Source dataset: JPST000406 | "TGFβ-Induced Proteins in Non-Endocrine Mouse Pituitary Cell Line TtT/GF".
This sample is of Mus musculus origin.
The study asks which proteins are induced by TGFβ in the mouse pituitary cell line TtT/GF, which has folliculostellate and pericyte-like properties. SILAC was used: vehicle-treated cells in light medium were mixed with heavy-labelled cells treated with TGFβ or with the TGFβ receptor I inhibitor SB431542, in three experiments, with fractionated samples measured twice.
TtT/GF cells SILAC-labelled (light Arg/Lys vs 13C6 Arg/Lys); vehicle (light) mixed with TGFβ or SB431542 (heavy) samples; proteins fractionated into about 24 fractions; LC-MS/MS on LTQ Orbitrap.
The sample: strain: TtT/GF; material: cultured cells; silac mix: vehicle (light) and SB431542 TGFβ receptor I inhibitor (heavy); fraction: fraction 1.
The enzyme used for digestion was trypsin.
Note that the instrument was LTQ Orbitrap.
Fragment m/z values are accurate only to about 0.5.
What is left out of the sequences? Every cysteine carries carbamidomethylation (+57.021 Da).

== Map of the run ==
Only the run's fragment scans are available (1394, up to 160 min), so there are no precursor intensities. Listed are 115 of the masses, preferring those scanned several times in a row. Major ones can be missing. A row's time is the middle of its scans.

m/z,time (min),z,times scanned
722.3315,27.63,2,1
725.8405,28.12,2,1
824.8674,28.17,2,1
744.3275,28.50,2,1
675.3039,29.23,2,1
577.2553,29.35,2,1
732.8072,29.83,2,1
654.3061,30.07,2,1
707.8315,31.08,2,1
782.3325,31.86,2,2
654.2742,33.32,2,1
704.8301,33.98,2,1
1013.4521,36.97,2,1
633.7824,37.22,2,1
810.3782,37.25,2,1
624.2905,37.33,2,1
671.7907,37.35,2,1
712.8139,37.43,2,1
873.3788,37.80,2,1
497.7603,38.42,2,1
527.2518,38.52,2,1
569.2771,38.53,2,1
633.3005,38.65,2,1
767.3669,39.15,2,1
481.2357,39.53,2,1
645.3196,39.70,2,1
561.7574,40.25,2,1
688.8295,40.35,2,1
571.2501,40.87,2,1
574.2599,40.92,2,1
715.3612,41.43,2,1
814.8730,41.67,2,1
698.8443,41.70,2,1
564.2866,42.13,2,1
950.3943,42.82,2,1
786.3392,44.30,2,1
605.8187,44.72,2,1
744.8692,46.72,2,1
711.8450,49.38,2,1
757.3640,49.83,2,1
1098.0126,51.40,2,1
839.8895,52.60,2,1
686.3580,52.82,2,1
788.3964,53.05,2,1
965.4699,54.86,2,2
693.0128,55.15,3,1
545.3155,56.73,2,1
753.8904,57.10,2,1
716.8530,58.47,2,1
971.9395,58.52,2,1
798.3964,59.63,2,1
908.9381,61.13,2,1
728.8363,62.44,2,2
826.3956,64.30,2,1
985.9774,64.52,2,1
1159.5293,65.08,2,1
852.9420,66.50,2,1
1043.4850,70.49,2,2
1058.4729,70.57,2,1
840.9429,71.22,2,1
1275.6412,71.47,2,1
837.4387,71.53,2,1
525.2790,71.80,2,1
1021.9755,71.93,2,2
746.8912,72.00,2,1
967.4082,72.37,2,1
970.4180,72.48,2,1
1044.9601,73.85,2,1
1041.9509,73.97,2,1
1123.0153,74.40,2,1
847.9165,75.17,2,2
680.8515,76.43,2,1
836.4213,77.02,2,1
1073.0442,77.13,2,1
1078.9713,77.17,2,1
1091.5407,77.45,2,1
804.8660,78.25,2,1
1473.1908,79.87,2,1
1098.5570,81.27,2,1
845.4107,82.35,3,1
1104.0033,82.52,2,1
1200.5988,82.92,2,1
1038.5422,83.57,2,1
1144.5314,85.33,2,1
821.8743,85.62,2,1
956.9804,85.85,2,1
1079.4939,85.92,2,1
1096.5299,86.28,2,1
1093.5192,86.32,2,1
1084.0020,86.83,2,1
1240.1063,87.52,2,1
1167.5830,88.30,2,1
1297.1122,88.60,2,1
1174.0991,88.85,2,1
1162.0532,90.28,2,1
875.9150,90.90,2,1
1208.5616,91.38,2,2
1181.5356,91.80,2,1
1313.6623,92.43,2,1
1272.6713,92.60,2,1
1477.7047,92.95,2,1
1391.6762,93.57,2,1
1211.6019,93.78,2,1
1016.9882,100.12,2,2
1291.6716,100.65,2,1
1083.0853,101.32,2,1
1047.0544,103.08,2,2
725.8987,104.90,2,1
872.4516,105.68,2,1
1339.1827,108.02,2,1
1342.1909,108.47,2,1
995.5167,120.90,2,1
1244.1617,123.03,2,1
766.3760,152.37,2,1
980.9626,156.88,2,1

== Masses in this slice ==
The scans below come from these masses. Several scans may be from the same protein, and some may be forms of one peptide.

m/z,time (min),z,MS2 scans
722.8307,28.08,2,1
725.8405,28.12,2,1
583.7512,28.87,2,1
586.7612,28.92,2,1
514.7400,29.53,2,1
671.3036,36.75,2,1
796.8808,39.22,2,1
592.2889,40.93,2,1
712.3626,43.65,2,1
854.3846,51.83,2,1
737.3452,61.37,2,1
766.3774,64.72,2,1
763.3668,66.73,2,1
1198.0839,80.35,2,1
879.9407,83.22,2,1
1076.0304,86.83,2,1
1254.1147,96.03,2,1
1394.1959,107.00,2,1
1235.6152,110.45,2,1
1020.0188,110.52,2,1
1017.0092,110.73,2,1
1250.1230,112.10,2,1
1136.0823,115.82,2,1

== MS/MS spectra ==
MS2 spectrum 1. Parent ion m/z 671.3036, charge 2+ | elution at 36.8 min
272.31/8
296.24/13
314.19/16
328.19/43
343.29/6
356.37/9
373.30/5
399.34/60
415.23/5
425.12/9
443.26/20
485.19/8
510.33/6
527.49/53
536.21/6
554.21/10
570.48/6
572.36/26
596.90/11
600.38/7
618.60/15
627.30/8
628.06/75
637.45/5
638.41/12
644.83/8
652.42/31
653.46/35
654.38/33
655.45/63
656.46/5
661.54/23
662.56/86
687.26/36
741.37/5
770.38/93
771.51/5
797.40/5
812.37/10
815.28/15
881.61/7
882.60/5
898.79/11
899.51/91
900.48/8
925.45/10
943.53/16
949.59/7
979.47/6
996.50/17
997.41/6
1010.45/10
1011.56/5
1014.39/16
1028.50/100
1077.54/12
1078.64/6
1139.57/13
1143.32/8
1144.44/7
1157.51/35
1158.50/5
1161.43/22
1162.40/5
Peptide call: SPEEEDQQAFR[+6.0201]
Est. probability: 99%
Source protein: Nestin (Nes, Q6P5H2)
Peak identities: y2 at 328.19 | y3 at 399.34 | y4 at 527.49 | y5 at 655.45 | y6 at 770.38 | y7 at 899.51 | y8 at 1028.50 | y9 at 1157.51 | y10²⁺ at 628.06 | b3 at 314.19 | b4 at 443.26 | b5 at 572.36 | b6 at 687.26 | b7 at 815.28 | b8 at 943.53 | b9 at 1014.39 | b10 at 1161.43 | y4-NH3 at 510.33 | y5-H2O at 637.45 | y5-NH3 at 638.41 | y8-H2O at 1010.45 | y9-H2O at 1139.57 | b3-H2O at 296.24 | b4-H2O at 425.12 | b5-H2O at 554.21 | b7-H2O at 797.40 | b8-H2O at 925.45 | b9-H2O at 996.50 | a4 at 415.23 | parent-H2O²⁺ at 662.56 | y5 13C at 656.46 | y6 13C at 771.51 | y7 13C at 900.48 | y9 13C at 1158.50 | b10 13C at 1162.40

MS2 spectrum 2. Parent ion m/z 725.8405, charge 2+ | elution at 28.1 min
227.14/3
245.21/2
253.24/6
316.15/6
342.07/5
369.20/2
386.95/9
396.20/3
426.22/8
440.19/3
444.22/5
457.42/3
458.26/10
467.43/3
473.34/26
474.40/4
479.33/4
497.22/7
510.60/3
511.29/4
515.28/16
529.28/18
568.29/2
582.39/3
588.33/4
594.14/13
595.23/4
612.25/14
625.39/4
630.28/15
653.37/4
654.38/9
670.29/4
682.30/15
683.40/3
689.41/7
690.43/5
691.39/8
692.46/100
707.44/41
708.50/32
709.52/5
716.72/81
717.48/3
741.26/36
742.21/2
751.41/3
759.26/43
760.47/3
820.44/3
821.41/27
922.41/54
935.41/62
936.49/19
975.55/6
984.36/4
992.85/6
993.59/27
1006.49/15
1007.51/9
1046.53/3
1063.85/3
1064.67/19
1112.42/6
Peptide call: DEAAAATEPGAGAADK[+6.0201]
Est. probability: 99%
Source protein: Myristoylated alanine-rich C-kinase substrate (Marcks, P26645)
Peak identities: y5 at 467.43 | y8 at 692.46 | y9 at 821.41 | y10 at 922.41 | y11 at 993.59 | y12 at 1064.67 | y13²⁺ at 568.29 | b2 at 245.21 | b3 at 316.15 | b4 at 386.95 | b5 at 458.26 | b6 at 529.28 | b7 at 630.28 | b8 at 759.26 | b11 at 984.36 | b13 at 1112.42 | y11-H2O at 975.55 | y12-H2O at 1046.53 | b2-H2O at 227.14 | b4-H2O at 369.20 | b5-H2O at 440.19 | b6-H2O at 511.29 | b7-H2O at 612.25 | b8-H2O at 741.26 | parent-H2O²⁺ at 716.72 | b8-H2O 13C at 742.21

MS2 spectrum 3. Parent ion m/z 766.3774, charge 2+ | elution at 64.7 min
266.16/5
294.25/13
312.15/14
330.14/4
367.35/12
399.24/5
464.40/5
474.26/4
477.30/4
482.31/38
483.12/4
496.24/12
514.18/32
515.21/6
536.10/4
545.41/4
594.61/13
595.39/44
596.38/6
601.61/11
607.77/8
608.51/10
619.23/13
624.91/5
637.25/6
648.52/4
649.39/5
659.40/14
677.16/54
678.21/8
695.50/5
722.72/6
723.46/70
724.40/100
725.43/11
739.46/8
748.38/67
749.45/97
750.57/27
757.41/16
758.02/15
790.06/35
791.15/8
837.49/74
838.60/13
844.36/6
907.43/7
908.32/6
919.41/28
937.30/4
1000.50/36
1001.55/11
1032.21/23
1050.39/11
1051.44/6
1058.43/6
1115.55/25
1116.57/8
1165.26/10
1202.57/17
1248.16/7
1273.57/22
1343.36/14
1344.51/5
Peptide call: EEASDYLELDTIK[+6.0201]
Est. probability: 99%
Source protein: Endoplasmin (Hsp90b1, P08113)
Peak identities: y2 at 266.16 | y3 at 367.35 | y4 at 482.31 | y5 at 595.39 | y6 at 724.40 | y7 at 837.49 | y8 at 1000.50 | y9 at 1115.55 | y10 at 1202.57 | y11 at 1273.57 | y11²⁺ at 637.25 | b3 at 330.14 | b8 at 937.30 | b9 at 1050.39 | y4-H2O at 464.40 | b3-H2O at 312.15 | b4-H2O at 399.24 | b5-H2O at 514.18 | b6-H2O at 677.16 | b8-H2O at 919.41 | parent-H2O²⁺ at 757.41 | y4 13C at 483.12 | b5-H2O 13C at 515.21 | y5 13C at 596.38 | b6-H2O 13C at 678.21 | y6 13C at 725.43 | y7 13C at 838.60 | y8 13C at 1001.55 | b9 13C at 1051.44 | y9 13C at 1116.57

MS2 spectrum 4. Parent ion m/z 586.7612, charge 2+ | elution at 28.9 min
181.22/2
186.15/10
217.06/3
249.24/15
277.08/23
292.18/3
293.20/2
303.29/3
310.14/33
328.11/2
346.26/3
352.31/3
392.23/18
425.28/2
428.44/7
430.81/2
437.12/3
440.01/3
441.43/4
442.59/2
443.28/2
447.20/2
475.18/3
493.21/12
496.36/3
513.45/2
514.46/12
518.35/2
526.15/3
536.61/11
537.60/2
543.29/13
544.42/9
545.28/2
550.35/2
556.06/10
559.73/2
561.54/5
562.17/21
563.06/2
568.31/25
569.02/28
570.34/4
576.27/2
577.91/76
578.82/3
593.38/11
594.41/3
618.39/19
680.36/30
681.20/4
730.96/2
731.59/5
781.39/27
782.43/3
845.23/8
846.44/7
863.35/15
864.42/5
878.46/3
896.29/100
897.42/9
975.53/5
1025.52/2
Peptide call: FEDTSPADER[+6.0201]
Est. probability: 99%
Source protein: Heat shock protein 75 kDa, mitochondrial (Trap1, Q9CQN1)
Peak identities: y1 at 181.22 | y2 at 310.14 | y3 at 425.28 | y4 at 496.36 | y5 at 593.38 | y6 at 680.36 | y7 at 781.39 | y8 at 896.29 | y9 at 1025.52 | b2 at 277.08 | b3 at 392.23 | b4 at 493.21 | b8 at 863.35 | y2-H2O at 292.18 | y5-NH3 at 576.27 | y8-H2O at 878.46 | b4-H2O at 475.18 | b5-H2O at 562.17 | a2 at 249.24 | parent-H2O²⁺ at 577.91 | b5-H2O 13C at 563.06 | y5 13C at 594.41 | y6 13C at 681.20 | y7 13C at 782.43 | b8 13C at 864.42 | y8 13C at 897.42

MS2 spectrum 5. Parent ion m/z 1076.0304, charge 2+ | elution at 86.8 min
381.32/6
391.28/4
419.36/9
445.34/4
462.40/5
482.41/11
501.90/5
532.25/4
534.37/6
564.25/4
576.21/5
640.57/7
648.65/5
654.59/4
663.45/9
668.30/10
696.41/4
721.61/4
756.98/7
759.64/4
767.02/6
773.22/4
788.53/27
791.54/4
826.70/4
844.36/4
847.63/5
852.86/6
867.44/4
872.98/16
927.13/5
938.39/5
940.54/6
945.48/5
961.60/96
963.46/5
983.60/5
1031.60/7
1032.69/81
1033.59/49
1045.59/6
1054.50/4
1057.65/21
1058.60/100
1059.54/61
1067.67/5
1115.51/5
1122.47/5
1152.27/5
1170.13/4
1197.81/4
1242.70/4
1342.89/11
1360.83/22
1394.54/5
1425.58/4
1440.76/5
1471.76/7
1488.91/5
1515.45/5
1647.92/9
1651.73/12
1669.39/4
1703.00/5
Peptide call: YAVDDVQYTDEIASVLTSR[+6.0201]
Est. probability: 90%
Source protein: Xaa-Pro dipeptidase (Pepd, Q11136)
Peak identities: y4 at 482.41 | y11 at 1197.81 | y12 at 1360.83 | y13 at 1488.91 | y15 at 1703.00 | b5 at 564.25 | b6 at 663.45 | b7 at 791.54 | y7-H2O at 721.61 | y12-H2O at 1342.89 | y13-NH3 at 1471.76 | b15-H2O at 1651.73

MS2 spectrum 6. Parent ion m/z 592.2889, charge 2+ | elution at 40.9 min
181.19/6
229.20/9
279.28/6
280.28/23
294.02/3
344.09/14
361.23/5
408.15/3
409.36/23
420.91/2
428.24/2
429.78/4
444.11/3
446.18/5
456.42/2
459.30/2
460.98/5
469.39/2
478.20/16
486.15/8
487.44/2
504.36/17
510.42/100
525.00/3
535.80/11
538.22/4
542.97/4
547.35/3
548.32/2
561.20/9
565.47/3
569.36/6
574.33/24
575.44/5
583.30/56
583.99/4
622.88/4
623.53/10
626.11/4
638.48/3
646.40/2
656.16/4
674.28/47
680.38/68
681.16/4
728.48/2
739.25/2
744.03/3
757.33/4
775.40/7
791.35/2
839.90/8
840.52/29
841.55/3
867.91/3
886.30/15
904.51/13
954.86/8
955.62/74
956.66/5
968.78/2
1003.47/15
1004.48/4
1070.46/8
Peptide call: LDDCGLTEVR[+6.0201]
Est. probability: 99%
Source protein: Ribonuclease inhibitor (Rnh1, Q91VI7)
Peak identities: y1 at 181.19 | y2 at 280.28 | y3 at 409.36 | y4 at 510.42 | y5 at 623.53 | y6 at 680.38 | y7 at 840.52 | y7²⁺ at 420.91 | y8 at 955.62 | y8²⁺ at 478.20 | y9 at 1070.46 | y9²⁺ at 535.80 | b2 at 229.20 | b3 at 344.09 | b4 at 504.36 | b5 at 561.20 | b6 at 674.28 | b7 at 775.40 | b8 at 904.51 | b9 at 1003.47 | b4-H2O at 486.15 | b7-H2O at 757.33 | b8-H2O at 886.30 | a6 at 646.40 | parent-H2O²⁺ at 583.30 | y7 13C at 841.55 | y8 13C at 956.66 | b9 13C at 1004.48

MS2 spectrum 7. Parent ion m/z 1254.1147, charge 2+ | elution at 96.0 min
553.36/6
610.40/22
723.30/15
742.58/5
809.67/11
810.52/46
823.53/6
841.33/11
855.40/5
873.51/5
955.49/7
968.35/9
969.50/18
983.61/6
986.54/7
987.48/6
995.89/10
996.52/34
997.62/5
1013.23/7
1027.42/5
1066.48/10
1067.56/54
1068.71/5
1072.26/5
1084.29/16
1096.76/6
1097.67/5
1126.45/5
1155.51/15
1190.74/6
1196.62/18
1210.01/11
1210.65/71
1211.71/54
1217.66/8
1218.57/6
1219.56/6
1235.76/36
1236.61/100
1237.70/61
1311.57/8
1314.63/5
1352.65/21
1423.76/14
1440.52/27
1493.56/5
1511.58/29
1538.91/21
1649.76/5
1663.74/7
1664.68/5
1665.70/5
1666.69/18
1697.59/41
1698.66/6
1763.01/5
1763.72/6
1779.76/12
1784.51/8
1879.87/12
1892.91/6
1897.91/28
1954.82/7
Peptide call: AVEEGELLQDAVGEAWSLGSSEPK[+6.0201]
Est. probability: 99%
Source protein: Nestin (Nes, Q6P5H2)
Peak identities: y5 at 553.36 | y6 at 610.40 | y7 at 723.30 | y8 at 810.52 | y9 at 996.52 | y10 at 1067.56 | y11 at 1196.62 | y13 at 1352.65 | y14 at 1423.76 | y15 at 1538.91 | y16 at 1666.69 | y17 at 1779.76 | y18 at 1892.91 | b8 at 841.33 | b9 at 969.50 | b10 at 1084.29 | b11 at 1155.51 | b13 at 1311.57 | b14 at 1440.52 | b15 at 1511.58 | b16 at 1697.59 | b18 at 1897.91 | b19 at 1954.82 | y16-NH3 at 1649.76 | b8-H2O at 823.53 | b10-H2O at 1066.48 | b15-H2O at 1493.56 | b18-H2O at 1879.87 | b12-H2O or y12-NH3 at 1236.61 | y9 13C at 997.62 | y10 13C at 1068.71 | b16 13C at 1698.66

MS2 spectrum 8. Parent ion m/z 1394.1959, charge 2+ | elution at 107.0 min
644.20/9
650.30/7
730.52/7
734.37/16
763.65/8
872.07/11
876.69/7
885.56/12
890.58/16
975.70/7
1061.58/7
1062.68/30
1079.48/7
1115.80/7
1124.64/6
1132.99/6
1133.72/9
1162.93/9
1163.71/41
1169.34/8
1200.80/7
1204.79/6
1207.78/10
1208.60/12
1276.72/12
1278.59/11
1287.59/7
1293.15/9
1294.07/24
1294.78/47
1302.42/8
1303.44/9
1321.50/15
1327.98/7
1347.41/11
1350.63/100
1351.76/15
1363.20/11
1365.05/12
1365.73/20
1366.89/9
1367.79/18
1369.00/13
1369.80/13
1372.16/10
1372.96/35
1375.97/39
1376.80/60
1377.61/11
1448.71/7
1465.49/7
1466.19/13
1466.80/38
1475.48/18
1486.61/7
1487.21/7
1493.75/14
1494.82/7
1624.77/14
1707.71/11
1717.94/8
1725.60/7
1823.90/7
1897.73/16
Peptide call: IVEFLQSFDEITAMTGDGVNDAPALK[+6.0201]
Est. probability: 90%
Source protein: Sarcoplasmic/endoplasmic reticulum calcium ATPase 2 (Atp2a2, O55143)
Peak identities: y7 at 734.37 | y9 at 890.58 | y11 at 1062.68 | y12 at 1163.71 | y13 at 1294.78 | y14 at 1365.73 | y15 at 1466.80 | y18 at 1823.90 | b6 at 730.52 | b9 at 1079.48 | b10 at 1208.60 | b11 at 1321.50 | b13 at 1493.75 | b14 at 1624.77 | b17 at 1897.73 | y13-H2O at 1276.72 | y15-H2O at 1448.71 | b9-H2O at 1061.58 | b15-H2O at 1707.71 | y14 13C at 1366.89 | b13 13C at 1494.82

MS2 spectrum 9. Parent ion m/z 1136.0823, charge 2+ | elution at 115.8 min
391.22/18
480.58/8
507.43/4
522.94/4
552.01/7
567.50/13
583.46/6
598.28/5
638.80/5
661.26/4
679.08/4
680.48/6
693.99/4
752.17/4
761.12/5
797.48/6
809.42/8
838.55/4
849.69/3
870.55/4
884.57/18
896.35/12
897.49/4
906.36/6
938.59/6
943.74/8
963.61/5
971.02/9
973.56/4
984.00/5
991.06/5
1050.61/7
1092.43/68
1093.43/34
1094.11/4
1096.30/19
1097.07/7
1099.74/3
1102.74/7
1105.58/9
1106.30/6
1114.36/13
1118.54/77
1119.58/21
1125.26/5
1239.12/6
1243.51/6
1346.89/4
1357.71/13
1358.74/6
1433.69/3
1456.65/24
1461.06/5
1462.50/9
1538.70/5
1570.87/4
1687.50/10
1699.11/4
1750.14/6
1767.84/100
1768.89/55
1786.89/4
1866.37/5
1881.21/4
Peptide call: ENFIPTIVNFSAEEISDAIR[+6.0201]
Est. probability: 99%
Source protein: Cytoplasmic dynein 1 heavy chain 1 (Dync1h1, Q9JHU4)
Peak identities: y5 at 567.50 | y6 at 680.48 | y7 at 809.42 | y8 at 938.59 | y10 at 1096.30 | y11 at 1243.51 | y12 at 1357.71 | y13 at 1456.65 | y16 at 1767.84 | y16²⁺ at 884.57 | b3 at 391.22 | b13 at 1462.50 | b5-H2O at 583.46 | b7-H2O at 797.48 | b8-H2O at 896.35 | y12 13C at 1358.74 | y16 13C at 1768.89

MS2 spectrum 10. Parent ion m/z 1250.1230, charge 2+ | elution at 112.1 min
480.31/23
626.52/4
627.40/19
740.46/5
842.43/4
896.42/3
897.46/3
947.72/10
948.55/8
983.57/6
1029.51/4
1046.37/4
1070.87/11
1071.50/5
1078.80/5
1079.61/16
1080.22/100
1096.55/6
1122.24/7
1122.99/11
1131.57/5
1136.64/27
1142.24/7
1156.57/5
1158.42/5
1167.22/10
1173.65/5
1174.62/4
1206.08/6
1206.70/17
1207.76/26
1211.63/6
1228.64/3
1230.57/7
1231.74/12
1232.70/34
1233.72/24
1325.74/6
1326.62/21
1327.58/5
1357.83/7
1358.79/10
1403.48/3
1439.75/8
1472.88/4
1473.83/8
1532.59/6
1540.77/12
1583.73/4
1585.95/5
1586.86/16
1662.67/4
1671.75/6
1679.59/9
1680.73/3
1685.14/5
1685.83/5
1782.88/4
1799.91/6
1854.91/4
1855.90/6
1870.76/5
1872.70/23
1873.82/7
Peptide call: NIIPFDQMTIDDLNEIFPETK[+6.0201]
Est. probability: 99%
Source protein: ATP synthase peripheral stalk subunit d, mitochondrial (Atp5pd, Q9DCX2)
Peak identities: y4 at 480.31 | y5 at 627.40 | y6 at 740.46 | y8 at 983.57 | y9 at 1096.55 | y10 at 1211.63 | y11 at 1326.62 | y12 at 1439.75 | y13 at 1540.77 | y14 at 1671.75 | y15 at 1799.91 | y18²⁺ at 1080.22 | y19²⁺ at 1136.64 | b10 at 1173.65 | y9-NH3 at 1079.61 | y15-NH3 at 1782.88 | b10-NH3 at 1156.57 | b16-H2O at 1854.91 | b16-NH3 at 1855.90 | b10 13C at 1174.62 | y11 13C at 1327.58

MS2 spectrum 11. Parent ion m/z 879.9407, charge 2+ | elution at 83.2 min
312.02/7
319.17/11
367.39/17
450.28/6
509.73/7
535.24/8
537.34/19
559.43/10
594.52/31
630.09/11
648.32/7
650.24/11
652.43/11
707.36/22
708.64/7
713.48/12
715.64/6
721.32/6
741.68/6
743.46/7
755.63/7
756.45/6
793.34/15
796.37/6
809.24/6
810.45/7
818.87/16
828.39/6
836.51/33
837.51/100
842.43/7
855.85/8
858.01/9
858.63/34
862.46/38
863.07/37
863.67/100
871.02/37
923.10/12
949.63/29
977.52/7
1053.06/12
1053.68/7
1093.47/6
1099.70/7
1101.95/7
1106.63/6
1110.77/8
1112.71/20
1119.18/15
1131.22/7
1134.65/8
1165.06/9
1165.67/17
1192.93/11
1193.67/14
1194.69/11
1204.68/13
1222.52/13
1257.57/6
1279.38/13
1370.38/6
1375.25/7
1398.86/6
Peptide call: DAFQNAYLELGGLGER[+6.0201]
Est. probability: 99%
Source protein: Sodium/potassium-transporting ATPase subunit alpha-1 (Atp1a1, Q8VDN2)
Peak identities: y3 at 367.39 | y5 at 537.34 | y6 at 594.52 | y7 at 707.36 | y8 at 836.51 | y9 at 949.63 | y10 at 1112.71 | y13²⁺ at 713.48 | b7 at 810.45 | b10 at 1165.67 | b11 at 1222.52 | b5-NH3 at 559.43 | b7-NH3 at 793.34 | b11-H2O at 1204.68 | parent-H2O²⁺ at 871.02

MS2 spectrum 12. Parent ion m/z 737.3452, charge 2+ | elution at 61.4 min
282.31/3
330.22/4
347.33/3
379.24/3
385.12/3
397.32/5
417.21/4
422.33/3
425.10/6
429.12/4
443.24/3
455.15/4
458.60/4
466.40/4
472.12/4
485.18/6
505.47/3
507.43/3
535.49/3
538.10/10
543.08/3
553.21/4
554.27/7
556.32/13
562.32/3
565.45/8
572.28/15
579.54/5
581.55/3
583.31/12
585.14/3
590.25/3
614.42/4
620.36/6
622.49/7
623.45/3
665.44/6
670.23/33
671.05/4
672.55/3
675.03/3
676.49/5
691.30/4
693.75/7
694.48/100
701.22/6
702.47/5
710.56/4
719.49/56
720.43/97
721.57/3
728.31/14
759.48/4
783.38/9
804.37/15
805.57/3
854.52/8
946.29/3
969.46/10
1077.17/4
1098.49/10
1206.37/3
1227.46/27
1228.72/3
Peptide call: VFEEDALSWEDK[+6.0201]
Est. probability: 99%
Source protein: Cytoplasmic dynein 1 heavy chain 1 (Dync1h1, Q9JHU4)
Peak identities: y3 at 397.32 | y4 at 583.31 | y5 at 670.23 | y6 at 783.38 | y7 at 854.52 | y8 at 969.46 | y8²⁺ at 485.18 | y9 at 1098.49 | y10 at 1227.46 | b5 at 620.36 | b6 at 691.30 | b7 at 804.37 | y3-H2O at 379.24 | parent-H2O²⁺ at 728.31 | y5 13C at 671.05

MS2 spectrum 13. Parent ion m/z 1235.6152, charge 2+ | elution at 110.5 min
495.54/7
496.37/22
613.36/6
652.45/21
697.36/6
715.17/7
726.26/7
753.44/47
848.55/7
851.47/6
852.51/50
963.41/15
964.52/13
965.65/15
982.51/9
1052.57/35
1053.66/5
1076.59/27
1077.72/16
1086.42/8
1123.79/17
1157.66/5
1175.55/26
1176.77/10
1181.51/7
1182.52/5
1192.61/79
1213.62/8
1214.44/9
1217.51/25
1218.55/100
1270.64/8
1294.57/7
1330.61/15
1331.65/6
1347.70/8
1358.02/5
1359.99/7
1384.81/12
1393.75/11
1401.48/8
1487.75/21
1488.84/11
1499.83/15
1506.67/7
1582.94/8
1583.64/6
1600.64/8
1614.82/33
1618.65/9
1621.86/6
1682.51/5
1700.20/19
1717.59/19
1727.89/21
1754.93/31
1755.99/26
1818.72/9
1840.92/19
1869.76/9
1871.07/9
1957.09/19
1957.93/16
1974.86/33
Peptide call: QAADMILLDDNFASIVTGVEEGR[+6.0201]
Est. probability: 99%
Source protein: Sodium/potassium-transporting ATPase subunit alpha-1 (Atp1a1, Q8VDN2) (or a close relative)
Peak identities: y4 at 496.37 | y6 at 652.45 | y7 at 753.44 | y8 at 852.51 | y9 at 965.65 | y10 at 1052.57 | y11 at 1123.79 | y12 at 1270.64 | y13 at 1384.81 | y14 at 1499.83 | y15 at 1614.82 | y16 at 1727.89 | y17 at 1840.92 | b10 at 1086.42 | b12 at 1347.70 | b15 at 1618.65 | b17 at 1818.72 | b19 at 1974.86 | b6-NH3 at 613.36 | b7-NH3 at 726.26 | b12-NH3 at 1330.61 | b14-H2O at 1487.75 | b15-H2O at 1600.64 | b19-H2O at 1957.09 | y10 13C at 1053.66 | b12-NH3 13C at 1331.65 | b14-H2O 13C at 1488.84 | b19-H2O 13C at 1957.93

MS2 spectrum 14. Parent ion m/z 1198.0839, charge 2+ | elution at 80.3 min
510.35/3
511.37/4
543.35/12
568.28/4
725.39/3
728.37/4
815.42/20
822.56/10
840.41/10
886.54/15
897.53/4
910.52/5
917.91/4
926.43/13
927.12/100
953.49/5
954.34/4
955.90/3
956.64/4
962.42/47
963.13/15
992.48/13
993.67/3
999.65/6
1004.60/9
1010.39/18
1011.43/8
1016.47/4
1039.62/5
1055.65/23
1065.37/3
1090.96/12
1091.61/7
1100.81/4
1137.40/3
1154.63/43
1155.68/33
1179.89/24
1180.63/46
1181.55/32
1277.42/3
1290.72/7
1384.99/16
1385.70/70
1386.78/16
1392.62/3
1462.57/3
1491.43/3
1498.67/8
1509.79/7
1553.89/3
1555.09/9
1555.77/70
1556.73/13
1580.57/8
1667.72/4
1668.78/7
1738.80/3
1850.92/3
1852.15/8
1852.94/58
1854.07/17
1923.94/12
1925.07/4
Peptide call: DVAWAPSIGLPTSTIASCSQDGR[+6.0201]
Est. probability: 99%
Source protein: Protein SEC13 homolog (Sec13, Q9D1M0)
Peak identities: y5 at 568.28 | y6 at 728.37 | y7 at 815.42 | y8 at 886.54 | y9 at 999.65 | y13 at 1385.70 | y14 at 1498.67 | y15 at 1555.77 | y16 at 1668.78 | y18 at 1852.94 | y18²⁺ at 927.12 | y19 at 1923.94 | y19²⁺ at 962.42 | y20²⁺ at 1055.65 | y21²⁺ at 1090.96 | b5 at 543.35 | b8 at 840.41 | b9 at 897.53 | b10 at 1010.39 | b15 at 1509.79 | y17-NH3 at 1738.80 | y19-H2O²⁺ at 953.49 | b8-H2O at 822.56 | b10-H2O at 992.48 | a12 at 1180.63 | b10-H2O 13C at 993.67 | b10 13C at 1011.43 | y13 13C at 1386.78 | y15 13C at 1556.73 | y18 13C at 1854.07 | y19 13C at 1925.07

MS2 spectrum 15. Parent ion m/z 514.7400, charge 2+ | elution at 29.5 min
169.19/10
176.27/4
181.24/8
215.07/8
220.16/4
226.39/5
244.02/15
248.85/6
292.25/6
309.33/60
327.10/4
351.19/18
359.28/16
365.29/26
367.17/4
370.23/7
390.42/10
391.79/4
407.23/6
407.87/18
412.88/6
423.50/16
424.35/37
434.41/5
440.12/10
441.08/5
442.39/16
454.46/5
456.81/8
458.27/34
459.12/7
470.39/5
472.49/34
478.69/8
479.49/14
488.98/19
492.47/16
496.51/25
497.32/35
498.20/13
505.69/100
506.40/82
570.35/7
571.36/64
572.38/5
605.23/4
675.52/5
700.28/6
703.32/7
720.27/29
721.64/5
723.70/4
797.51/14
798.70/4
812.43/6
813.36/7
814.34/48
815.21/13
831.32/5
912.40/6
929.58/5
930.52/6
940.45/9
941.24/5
Peptide call: VDNEFDQR[+6.0201]
Est. probability: 99%
Source protein: Cytoplasmic dynein 1 heavy chain 1 (Dync1h1, Q9JHU4)
Peak identities: y1 at 181.24 | y2 at 309.33 | y3 at 424.35 | y4 at 571.36 | y5 at 700.28 | y6 at 814.34 | y6²⁺ at 407.87 | y7 at 929.58 | b2 at 215.07 | b4 at 458.27 | b5 at 605.23 | b6 at 720.27 | y2-NH3 at 292.25 | y3-NH3 at 407.23 | y6-NH3 at 797.51 | y7-NH3 at 912.40 | b4-H2O at 440.12 | b6-NH3 at 703.32 | b7-NH3 at 831.32 | parent-H2O²⁺ at 505.69 | b4 13C at 459.12 | y4 13C at 572.38 | y6-NH3 13C at 798.70 | y6 13C at 815.21

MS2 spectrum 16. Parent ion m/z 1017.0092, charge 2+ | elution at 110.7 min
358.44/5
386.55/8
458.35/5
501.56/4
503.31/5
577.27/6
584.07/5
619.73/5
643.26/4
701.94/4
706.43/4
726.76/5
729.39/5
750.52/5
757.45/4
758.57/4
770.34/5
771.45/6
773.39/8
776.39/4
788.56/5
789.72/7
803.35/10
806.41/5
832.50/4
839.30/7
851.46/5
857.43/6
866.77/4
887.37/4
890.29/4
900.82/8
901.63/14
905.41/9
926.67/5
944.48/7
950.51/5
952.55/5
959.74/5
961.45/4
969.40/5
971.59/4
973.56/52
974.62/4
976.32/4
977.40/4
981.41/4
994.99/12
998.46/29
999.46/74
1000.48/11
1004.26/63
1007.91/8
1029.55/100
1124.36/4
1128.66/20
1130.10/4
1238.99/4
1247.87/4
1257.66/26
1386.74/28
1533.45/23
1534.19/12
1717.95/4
Peptide call: WEALFEEVPELLTEAEK
Est. probability: 99%
Source protein: Bifunctional purine biosynthesis protein ATIC (Atic, Q9CWJ9)
Peak identities: y5 at 577.27 | y7 at 803.35 | y9 at 1029.55 | y10 at 1128.66 | y11 at 1257.66 | y12 at 1386.74 | y15 at 1717.95 | b6 at 776.39 | b7 at 905.41 | b7-H2O at 887.37

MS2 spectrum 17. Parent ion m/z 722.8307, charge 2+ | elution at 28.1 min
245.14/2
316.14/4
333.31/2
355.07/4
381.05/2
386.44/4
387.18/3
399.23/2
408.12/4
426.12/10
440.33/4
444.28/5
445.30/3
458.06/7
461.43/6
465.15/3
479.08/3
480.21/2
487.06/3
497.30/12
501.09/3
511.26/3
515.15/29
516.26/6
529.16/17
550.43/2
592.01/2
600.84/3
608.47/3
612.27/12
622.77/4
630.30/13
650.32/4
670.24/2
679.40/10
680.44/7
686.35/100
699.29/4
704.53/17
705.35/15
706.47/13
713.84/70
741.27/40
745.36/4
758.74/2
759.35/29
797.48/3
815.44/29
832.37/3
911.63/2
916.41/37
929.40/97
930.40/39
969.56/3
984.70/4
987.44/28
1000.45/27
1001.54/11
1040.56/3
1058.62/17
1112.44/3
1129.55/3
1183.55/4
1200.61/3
Relative to scan 2, the neutral mass is about 6.02 Da lighter. Shared peaks include that scan's b5, b6, b7 and b8. Moved by the same mass: scan 2's y8 to 686.35, y9 to 815.44, y10 to 916.41, y11 to 987.44, y12 to 1058.62.
Peptide call: DEAAAATEPGAGAADK
Est. probability: 99%
Source protein: Myristoylated alanine-rich C-kinase substrate (Marcks, P26645)
Peak identities: y3 at 333.31 | y8 at 686.35 | y9 at 815.44 | y10 at 916.41 | y11 at 987.44 | y12 at 1058.62 | y13 at 1129.55 | y14 at 1200.61 | y14²⁺ at 600.84 | b5 at 458.06 | b6 at 529.16 | b7 at 630.30 | b8 at 759.35 | y5-NH3 at 444.28 | y9-H2O at 797.48 | y11-H2O at 969.56 | y12-H2O at 1040.56 | b5-H2O at 440.33 | b6-H2O at 511.26 | b7-H2O at 612.27 | b8-H2O at 741.27 | parent-H2O²⁺ at 713.84

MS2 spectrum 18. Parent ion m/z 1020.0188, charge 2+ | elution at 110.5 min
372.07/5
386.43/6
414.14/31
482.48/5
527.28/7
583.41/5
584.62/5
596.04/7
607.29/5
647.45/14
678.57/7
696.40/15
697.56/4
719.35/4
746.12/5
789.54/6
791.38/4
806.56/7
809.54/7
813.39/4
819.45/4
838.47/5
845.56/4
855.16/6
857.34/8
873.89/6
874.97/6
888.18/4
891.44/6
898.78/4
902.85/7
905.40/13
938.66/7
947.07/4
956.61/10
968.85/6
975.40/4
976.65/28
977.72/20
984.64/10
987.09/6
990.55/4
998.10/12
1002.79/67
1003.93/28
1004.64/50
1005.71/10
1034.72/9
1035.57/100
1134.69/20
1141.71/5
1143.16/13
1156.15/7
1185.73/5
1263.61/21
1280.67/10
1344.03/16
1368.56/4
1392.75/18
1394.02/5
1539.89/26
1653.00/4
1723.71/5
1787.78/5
Relative to scan 16, this peptide measures about 6.02 Da heavier. Shared peaks include scan 16's b7. Moved by the same mass: scan 16's y5 to 583.41, y7 to 809.54, y9 to 1035.57, y10 to 1134.69, y11 to 1263.61.
Peptide call: WEALFEEVPELLTEAEK[+6.0201]
Est. probability: 99%
Source protein: Bifunctional purine biosynthesis protein ATIC (Atic, Q9CWJ9)
Peak identities: y5 at 583.41 | y6 at 696.40 | y7 at 809.54 | y8 at 938.66 | y9 at 1035.57 | y10 at 1134.69 | y11 at 1263.61 | y12 at 1392.75 | y13 at 1539.89 | y14 at 1653.00 | b5 at 647.45 | b7 at 905.40 | b8 at 1004.64 | y6 13C at 697.56 | b8 13C at 1005.71

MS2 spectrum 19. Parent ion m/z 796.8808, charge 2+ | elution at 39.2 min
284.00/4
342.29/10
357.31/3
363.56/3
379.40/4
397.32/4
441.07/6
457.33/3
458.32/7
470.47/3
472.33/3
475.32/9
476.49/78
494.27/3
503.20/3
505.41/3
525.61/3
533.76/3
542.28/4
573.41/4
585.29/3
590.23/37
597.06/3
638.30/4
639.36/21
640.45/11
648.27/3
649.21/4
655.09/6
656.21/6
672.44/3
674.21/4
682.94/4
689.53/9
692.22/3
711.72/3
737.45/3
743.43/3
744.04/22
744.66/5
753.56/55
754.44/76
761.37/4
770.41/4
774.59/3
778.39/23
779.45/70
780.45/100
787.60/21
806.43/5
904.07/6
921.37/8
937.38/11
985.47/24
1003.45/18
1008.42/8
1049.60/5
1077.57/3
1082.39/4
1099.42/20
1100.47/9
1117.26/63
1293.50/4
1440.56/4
Peptide call: AVEDEQMTVNPPEK[+6.0201]
Est. probability: 99%
Source protein: Nestin (Nes, Q6P5H2)
Peak identities: y4 at 476.49 | y5 at 590.23 | y6 at 689.53 | y8 at 921.37 | y9 at 1049.60 | y13²⁺ at 761.37 | b9 at 1003.45 | b10 at 1117.26 | b13 at 1440.56 | y4-H2O at 458.32 | y5-NH3 at 573.41 | b4-H2O at 397.32 | b6-NH3 at 655.09 | b9-H2O at 985.47 | b10-H2O at 1099.42 | parent-H2O²⁺ at 787.60

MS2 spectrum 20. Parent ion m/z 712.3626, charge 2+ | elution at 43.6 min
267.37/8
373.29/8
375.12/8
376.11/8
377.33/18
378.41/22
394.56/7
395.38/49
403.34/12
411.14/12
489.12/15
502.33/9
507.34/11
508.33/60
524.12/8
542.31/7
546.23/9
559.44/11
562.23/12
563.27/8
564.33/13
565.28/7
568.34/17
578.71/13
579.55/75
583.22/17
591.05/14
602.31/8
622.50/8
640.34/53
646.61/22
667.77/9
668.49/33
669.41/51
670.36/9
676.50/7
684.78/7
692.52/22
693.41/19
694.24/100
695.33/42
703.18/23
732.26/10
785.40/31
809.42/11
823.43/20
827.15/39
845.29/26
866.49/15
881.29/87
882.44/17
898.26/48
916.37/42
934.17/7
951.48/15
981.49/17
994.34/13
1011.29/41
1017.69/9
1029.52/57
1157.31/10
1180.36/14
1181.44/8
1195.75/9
Peptide call: EVDEQMLAIQNK[+6.0201]
Est. probability: 99%
Source protein: Tubulin beta-6 chain (Tubb6, Q922F4)
Peak identities: y2 at 267.37 | y3 at 395.38 | y4 at 508.33 | y5 at 579.55 | y6 at 692.52 | y7 at 823.43 | y8 at 951.48 | y10 at 1195.75 | b6 at 732.26 | b7 at 845.29 | b8 at 916.37 | b9 at 1029.52 | y3-H2O at 377.33 | b5-H2O at 583.22 | parent-H2O²⁺ at 703.18

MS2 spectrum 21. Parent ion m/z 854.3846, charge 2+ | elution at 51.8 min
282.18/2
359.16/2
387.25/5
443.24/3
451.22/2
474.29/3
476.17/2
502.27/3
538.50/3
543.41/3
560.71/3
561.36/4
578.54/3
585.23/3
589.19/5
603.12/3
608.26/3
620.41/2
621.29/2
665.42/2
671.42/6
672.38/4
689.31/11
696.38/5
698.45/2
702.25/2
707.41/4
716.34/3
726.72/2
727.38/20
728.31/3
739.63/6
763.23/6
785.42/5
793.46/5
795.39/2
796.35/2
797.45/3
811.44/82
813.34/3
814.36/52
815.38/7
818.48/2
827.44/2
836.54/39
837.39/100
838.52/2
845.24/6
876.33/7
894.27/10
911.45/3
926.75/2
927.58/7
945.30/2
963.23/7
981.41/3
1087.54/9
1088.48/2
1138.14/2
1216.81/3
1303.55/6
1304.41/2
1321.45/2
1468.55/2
Peptide call: EFGASECISPQDFSK[+6.0201]
Est. probability: 99%
Source protein: Alcohol dehydrogenase class-3 (Adh5, P28474)
Peak identities: y4 at 502.27 | y6 at 727.38 | y7 at 814.36 | y8 at 927.58 | y9 at 1087.54 | y13²⁺ at 716.34 | b6 at 621.29 | b8 at 894.27 | b9 at 981.41 | b12 at 1321.45 | b13 at 1468.55 | y7-H2O at 796.35 | y7-NH3 at 797.45 | b5-H2O at 474.29 | b6-H2O at 603.12 | b7-H2O at 763.23 | b8-H2O at 876.33 | y6 13C at 728.31 | y7 13C at 815.38 | y9 13C at 1088.48

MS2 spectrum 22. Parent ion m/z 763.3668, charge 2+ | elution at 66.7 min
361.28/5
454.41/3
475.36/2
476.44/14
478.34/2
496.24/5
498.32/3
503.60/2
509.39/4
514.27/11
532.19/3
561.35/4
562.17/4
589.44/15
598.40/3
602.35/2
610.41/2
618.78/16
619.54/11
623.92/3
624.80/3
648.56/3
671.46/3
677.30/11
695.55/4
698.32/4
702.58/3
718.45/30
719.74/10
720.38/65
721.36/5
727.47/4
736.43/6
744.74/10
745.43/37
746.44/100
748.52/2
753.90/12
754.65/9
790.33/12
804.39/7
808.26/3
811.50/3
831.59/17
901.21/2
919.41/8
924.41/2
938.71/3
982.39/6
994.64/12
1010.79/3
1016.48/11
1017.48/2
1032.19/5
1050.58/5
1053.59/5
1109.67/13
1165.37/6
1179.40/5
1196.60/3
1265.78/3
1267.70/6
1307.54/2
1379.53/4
Relative to scan 3, the neutral mass is about 6.02 Da lighter. Recurring here: scan 3's b9. Shifted by that mass: scan 3's y3 to 361.28, y4 to 476.44, y5 to 589.44, y6 to 718.45, y7 to 831.59.
Peptide call: EEASDYLELDTIK
Est. probability: 99%
Source protein: Endoplasmin (Hsp90b1, P08113)
Peak identities: y3 at 361.28 | y4 at 476.44 | y5 at 589.44 | y6 at 718.45 | y7 at 831.59 | y8 at 994.64 | y9 at 1109.67 | y10 at 1196.60 | y11 at 1267.70 | b5 at 532.19 | b9 at 1050.58 | b5-H2O at 514.27 | b6-H2O at 677.30 | b7-H2O at 790.33 | b8-H2O at 919.41 | parent-H2O²⁺ at 754.65

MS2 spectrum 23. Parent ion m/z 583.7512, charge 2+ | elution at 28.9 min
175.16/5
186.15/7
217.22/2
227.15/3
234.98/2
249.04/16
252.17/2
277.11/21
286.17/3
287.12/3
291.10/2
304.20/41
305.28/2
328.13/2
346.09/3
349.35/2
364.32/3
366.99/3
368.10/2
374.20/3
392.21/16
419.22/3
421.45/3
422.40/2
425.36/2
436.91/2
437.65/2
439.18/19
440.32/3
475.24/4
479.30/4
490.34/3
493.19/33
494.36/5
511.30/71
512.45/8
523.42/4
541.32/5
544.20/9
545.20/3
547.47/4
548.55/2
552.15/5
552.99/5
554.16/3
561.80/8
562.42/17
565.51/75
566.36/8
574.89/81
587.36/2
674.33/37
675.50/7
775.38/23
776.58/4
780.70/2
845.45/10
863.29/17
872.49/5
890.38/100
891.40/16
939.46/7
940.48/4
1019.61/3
Compared with scan 4, the neutral mass is about 6.02 Da lighter. The peaks in common include that scan's b2, b3, b4 and b8. Shifted by that mass: scan 4's y1 to 175.16, y2 to 304.20, y3 to 419.22, y4 to 490.34, y5 to 587.36.
Peptide call: FEDTSPADER
Est. probability: 99%
Source protein: Heat shock protein 75 kDa, mitochondrial (Trap1, Q9CQN1)
Peak identities: y1 at 175.16 | y2 at 304.20 | y3 at 419.22 | y4 at 490.34 | y5 at 587.36 | y6 at 674.33 | y7 at 775.38 | y8 at 890.38 | b2 at 277.11 | b3 at 392.21 | b4 at 493.19 | b8 at 863.29 | y2-H2O at 286.17 | y2-NH3 at 287.12 | b3-H2O at 374.20 | b4-H2O at 475.24 | b8-H2O at 845.45 | a2 at 249.04 | parent-H2O²⁺ at 574.89 | b4 13C at 494.36 | y6 13C at 675.50 | y8 13C at 891.40

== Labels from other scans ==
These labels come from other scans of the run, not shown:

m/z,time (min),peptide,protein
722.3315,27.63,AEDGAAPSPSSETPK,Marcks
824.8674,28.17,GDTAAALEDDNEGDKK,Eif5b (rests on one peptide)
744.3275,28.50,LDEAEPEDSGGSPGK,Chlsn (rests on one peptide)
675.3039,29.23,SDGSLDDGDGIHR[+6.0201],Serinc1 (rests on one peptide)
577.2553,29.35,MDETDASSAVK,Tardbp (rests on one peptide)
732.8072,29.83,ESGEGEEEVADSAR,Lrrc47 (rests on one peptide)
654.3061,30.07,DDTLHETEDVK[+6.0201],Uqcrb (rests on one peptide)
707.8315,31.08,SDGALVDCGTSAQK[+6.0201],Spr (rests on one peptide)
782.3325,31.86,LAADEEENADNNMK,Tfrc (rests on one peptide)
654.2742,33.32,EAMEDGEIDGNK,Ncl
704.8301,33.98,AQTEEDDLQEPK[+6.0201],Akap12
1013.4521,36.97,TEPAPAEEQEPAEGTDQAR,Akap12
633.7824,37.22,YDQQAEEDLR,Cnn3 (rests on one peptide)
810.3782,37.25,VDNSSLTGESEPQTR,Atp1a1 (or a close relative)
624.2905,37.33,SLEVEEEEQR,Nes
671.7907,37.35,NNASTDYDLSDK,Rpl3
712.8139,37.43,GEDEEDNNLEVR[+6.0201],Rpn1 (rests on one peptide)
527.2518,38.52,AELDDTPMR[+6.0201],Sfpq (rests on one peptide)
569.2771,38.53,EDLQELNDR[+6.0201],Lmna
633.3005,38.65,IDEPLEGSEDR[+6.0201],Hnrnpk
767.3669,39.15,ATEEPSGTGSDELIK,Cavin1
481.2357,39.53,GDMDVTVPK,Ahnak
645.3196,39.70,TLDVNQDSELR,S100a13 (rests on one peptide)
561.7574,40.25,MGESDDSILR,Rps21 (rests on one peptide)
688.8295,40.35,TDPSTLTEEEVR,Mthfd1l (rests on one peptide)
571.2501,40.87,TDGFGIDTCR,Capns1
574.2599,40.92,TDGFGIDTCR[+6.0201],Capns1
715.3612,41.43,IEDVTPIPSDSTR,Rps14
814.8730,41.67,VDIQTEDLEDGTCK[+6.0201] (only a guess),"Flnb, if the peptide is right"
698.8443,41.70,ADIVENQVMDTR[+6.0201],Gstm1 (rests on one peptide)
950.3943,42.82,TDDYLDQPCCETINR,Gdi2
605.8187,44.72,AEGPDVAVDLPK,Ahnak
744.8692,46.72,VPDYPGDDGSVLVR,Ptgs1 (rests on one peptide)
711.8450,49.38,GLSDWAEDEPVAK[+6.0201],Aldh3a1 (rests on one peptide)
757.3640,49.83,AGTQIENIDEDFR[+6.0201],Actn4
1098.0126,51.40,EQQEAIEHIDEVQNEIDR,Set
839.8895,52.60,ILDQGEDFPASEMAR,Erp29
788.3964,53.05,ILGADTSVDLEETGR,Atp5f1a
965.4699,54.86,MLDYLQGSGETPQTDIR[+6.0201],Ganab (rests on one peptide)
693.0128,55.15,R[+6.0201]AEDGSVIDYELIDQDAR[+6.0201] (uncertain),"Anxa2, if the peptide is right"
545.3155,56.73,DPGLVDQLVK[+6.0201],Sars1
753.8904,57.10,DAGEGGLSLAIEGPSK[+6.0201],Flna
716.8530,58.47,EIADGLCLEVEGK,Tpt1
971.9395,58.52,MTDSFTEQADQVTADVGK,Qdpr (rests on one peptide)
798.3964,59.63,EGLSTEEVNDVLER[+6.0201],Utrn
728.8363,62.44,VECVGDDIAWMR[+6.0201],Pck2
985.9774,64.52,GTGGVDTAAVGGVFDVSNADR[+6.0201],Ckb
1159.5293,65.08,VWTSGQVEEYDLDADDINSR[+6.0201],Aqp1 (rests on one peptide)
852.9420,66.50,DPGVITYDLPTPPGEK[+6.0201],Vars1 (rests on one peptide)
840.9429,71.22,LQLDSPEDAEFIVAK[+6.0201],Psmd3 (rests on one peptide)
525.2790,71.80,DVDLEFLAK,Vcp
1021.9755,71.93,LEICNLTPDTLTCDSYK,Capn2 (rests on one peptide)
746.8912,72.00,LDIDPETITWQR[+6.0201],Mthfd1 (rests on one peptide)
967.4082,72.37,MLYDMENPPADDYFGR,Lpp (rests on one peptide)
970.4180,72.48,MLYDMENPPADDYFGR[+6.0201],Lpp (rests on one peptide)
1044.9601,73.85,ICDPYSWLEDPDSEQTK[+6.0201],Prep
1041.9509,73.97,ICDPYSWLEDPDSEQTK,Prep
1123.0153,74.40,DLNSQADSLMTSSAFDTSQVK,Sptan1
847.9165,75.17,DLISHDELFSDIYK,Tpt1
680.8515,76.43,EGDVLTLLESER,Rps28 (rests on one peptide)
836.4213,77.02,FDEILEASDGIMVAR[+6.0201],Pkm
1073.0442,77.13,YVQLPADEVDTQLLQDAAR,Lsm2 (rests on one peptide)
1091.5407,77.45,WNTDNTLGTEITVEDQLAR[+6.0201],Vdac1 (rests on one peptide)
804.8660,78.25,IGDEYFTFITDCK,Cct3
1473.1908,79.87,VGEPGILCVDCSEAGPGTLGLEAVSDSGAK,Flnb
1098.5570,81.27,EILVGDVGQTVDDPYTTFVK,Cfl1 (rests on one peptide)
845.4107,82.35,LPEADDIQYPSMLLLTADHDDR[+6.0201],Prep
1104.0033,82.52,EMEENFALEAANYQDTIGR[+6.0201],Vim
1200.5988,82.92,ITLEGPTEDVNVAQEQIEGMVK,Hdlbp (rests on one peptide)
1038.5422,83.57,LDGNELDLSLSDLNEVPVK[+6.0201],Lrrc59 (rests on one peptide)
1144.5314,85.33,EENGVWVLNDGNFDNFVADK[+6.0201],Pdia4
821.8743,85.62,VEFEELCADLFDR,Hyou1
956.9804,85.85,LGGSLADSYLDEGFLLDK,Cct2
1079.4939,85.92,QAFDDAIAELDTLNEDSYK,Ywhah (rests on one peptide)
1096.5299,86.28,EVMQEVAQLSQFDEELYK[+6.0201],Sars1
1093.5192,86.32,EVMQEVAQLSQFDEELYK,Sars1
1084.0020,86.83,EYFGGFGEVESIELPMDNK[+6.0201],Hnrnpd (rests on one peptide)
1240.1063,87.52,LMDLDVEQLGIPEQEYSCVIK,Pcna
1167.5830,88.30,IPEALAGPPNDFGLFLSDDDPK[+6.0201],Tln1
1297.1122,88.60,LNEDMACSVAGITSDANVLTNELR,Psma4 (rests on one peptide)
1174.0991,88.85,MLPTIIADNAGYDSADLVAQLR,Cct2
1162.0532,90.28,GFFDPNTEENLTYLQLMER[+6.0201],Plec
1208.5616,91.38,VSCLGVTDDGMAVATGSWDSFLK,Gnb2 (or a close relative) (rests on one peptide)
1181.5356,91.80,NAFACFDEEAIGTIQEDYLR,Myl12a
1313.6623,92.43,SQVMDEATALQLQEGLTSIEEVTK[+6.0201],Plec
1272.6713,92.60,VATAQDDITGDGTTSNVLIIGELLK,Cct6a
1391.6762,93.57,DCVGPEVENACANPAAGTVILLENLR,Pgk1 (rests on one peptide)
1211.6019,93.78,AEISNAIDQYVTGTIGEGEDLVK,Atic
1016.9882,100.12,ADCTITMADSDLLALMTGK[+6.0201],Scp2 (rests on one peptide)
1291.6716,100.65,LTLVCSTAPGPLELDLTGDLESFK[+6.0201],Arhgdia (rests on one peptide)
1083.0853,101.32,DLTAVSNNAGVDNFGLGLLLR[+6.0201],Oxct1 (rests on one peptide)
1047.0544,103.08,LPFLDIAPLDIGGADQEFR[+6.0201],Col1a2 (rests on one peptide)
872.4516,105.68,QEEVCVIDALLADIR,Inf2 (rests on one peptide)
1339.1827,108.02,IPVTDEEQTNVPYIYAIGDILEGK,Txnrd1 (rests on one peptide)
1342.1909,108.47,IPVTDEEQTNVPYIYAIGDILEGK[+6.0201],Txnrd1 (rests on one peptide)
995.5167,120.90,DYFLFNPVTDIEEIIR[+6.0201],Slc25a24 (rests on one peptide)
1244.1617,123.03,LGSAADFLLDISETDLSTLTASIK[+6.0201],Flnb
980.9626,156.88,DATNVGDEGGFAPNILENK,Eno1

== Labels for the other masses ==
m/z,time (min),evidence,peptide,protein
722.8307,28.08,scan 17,DEAAAATEPGAGAADK,Marcks
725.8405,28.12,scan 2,DEAAAATEPGAGAADK[+6.0201],Marcks
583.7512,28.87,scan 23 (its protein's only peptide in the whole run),FEDTSPADER,Trap1 (rests on one peptide)
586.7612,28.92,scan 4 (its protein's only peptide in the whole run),FEDTSPADER[+6.0201],Trap1 (rests on one peptide)
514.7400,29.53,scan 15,VDNEFDQR[+6.0201],Dync1h1
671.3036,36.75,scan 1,SPEEEDQQAFR[+6.0201],Nes
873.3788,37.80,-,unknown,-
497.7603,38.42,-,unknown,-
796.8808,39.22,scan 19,AVEDEQMTVNPPEK[+6.0201],Nes
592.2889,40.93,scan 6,LDDCGLTEVR[+6.0201],Rnh1
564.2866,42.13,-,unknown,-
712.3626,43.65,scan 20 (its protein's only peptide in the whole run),EVDEQMLAIQNK[+6.0201],Tubb6 (rests on one peptide)
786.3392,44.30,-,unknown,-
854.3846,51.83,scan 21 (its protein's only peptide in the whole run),EFGASECISPQDFSK[+6.0201],Adh5 (rests on one peptide)
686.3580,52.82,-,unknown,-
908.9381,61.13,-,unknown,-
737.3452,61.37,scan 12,VFEEDALSWEDK[+6.0201],Dync1h1
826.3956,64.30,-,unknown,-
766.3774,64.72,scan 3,EEASDYLELDTIK[+6.0201],Hsp90b1
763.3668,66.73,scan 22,EEASDYLELDTIK,Hsp90b1
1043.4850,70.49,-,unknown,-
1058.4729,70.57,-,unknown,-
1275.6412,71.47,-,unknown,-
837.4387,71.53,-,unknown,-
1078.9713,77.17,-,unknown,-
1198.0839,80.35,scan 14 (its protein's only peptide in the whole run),DVAWAPSIGLPTSTIASCSQDGR[+6.0201],Sec13 (rests on one peptide)
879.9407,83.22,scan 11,DAFQNAYLELGGLGER[+6.0201],Atp1a1
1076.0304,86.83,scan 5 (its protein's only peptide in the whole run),YAVDDVQYTDEIASVLTSR[+6.0201],Pepd (rests on one peptide)
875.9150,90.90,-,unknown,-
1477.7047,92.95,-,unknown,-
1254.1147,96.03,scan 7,AVEEGELLQDAVGEAWSLGSSEPK[+6.0201],Nes
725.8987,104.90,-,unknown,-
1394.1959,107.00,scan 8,IVEFLQSFDEITAMTGDGVNDAPALK[+6.0201],Atp2a2
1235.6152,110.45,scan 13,QAADMILLDDNFASIVTGVEEGR[+6.0201],Atp1a1 (or a close relative)
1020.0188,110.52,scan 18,WEALFEEVPELLTEAEK[+6.0201],Atic
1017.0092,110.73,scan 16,WEALFEEVPELLTEAEK,Atic
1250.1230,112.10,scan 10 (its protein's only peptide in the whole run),NIIPFDQMTIDDLNEIFPETK[+6.0201],Atp5pd (rests on one peptide)
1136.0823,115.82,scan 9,ENFIPTIVNFSAEEISDAIR[+6.0201],Dync1h1
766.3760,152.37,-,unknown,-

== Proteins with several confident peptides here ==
- Scans 1, 7 and 19: 3 peptides of Nestin (Nes, Q6P5H2). These scans cover residues 731-741, 1053-1066 and 1271-1294 of its 1864 residues.
- Scans 9, 12 and 15: 3 peptides of Cytoplasmic dynein 1 heavy chain 1 (Dync1h1, Q9JHU4). These scans cover residues 1513-1524, 3343-3362 and 4254-4261 of its 4644 residues.
- Scans 11 and 13: 2 peptides of Sodium/potassium-transporting ATPase subunit alpha-1 (Atp1a1, Q8VDN2). These scans cover residues 536-551 and 744-766 of its 1023 residues. 1 of the peptides could also come from a close relative.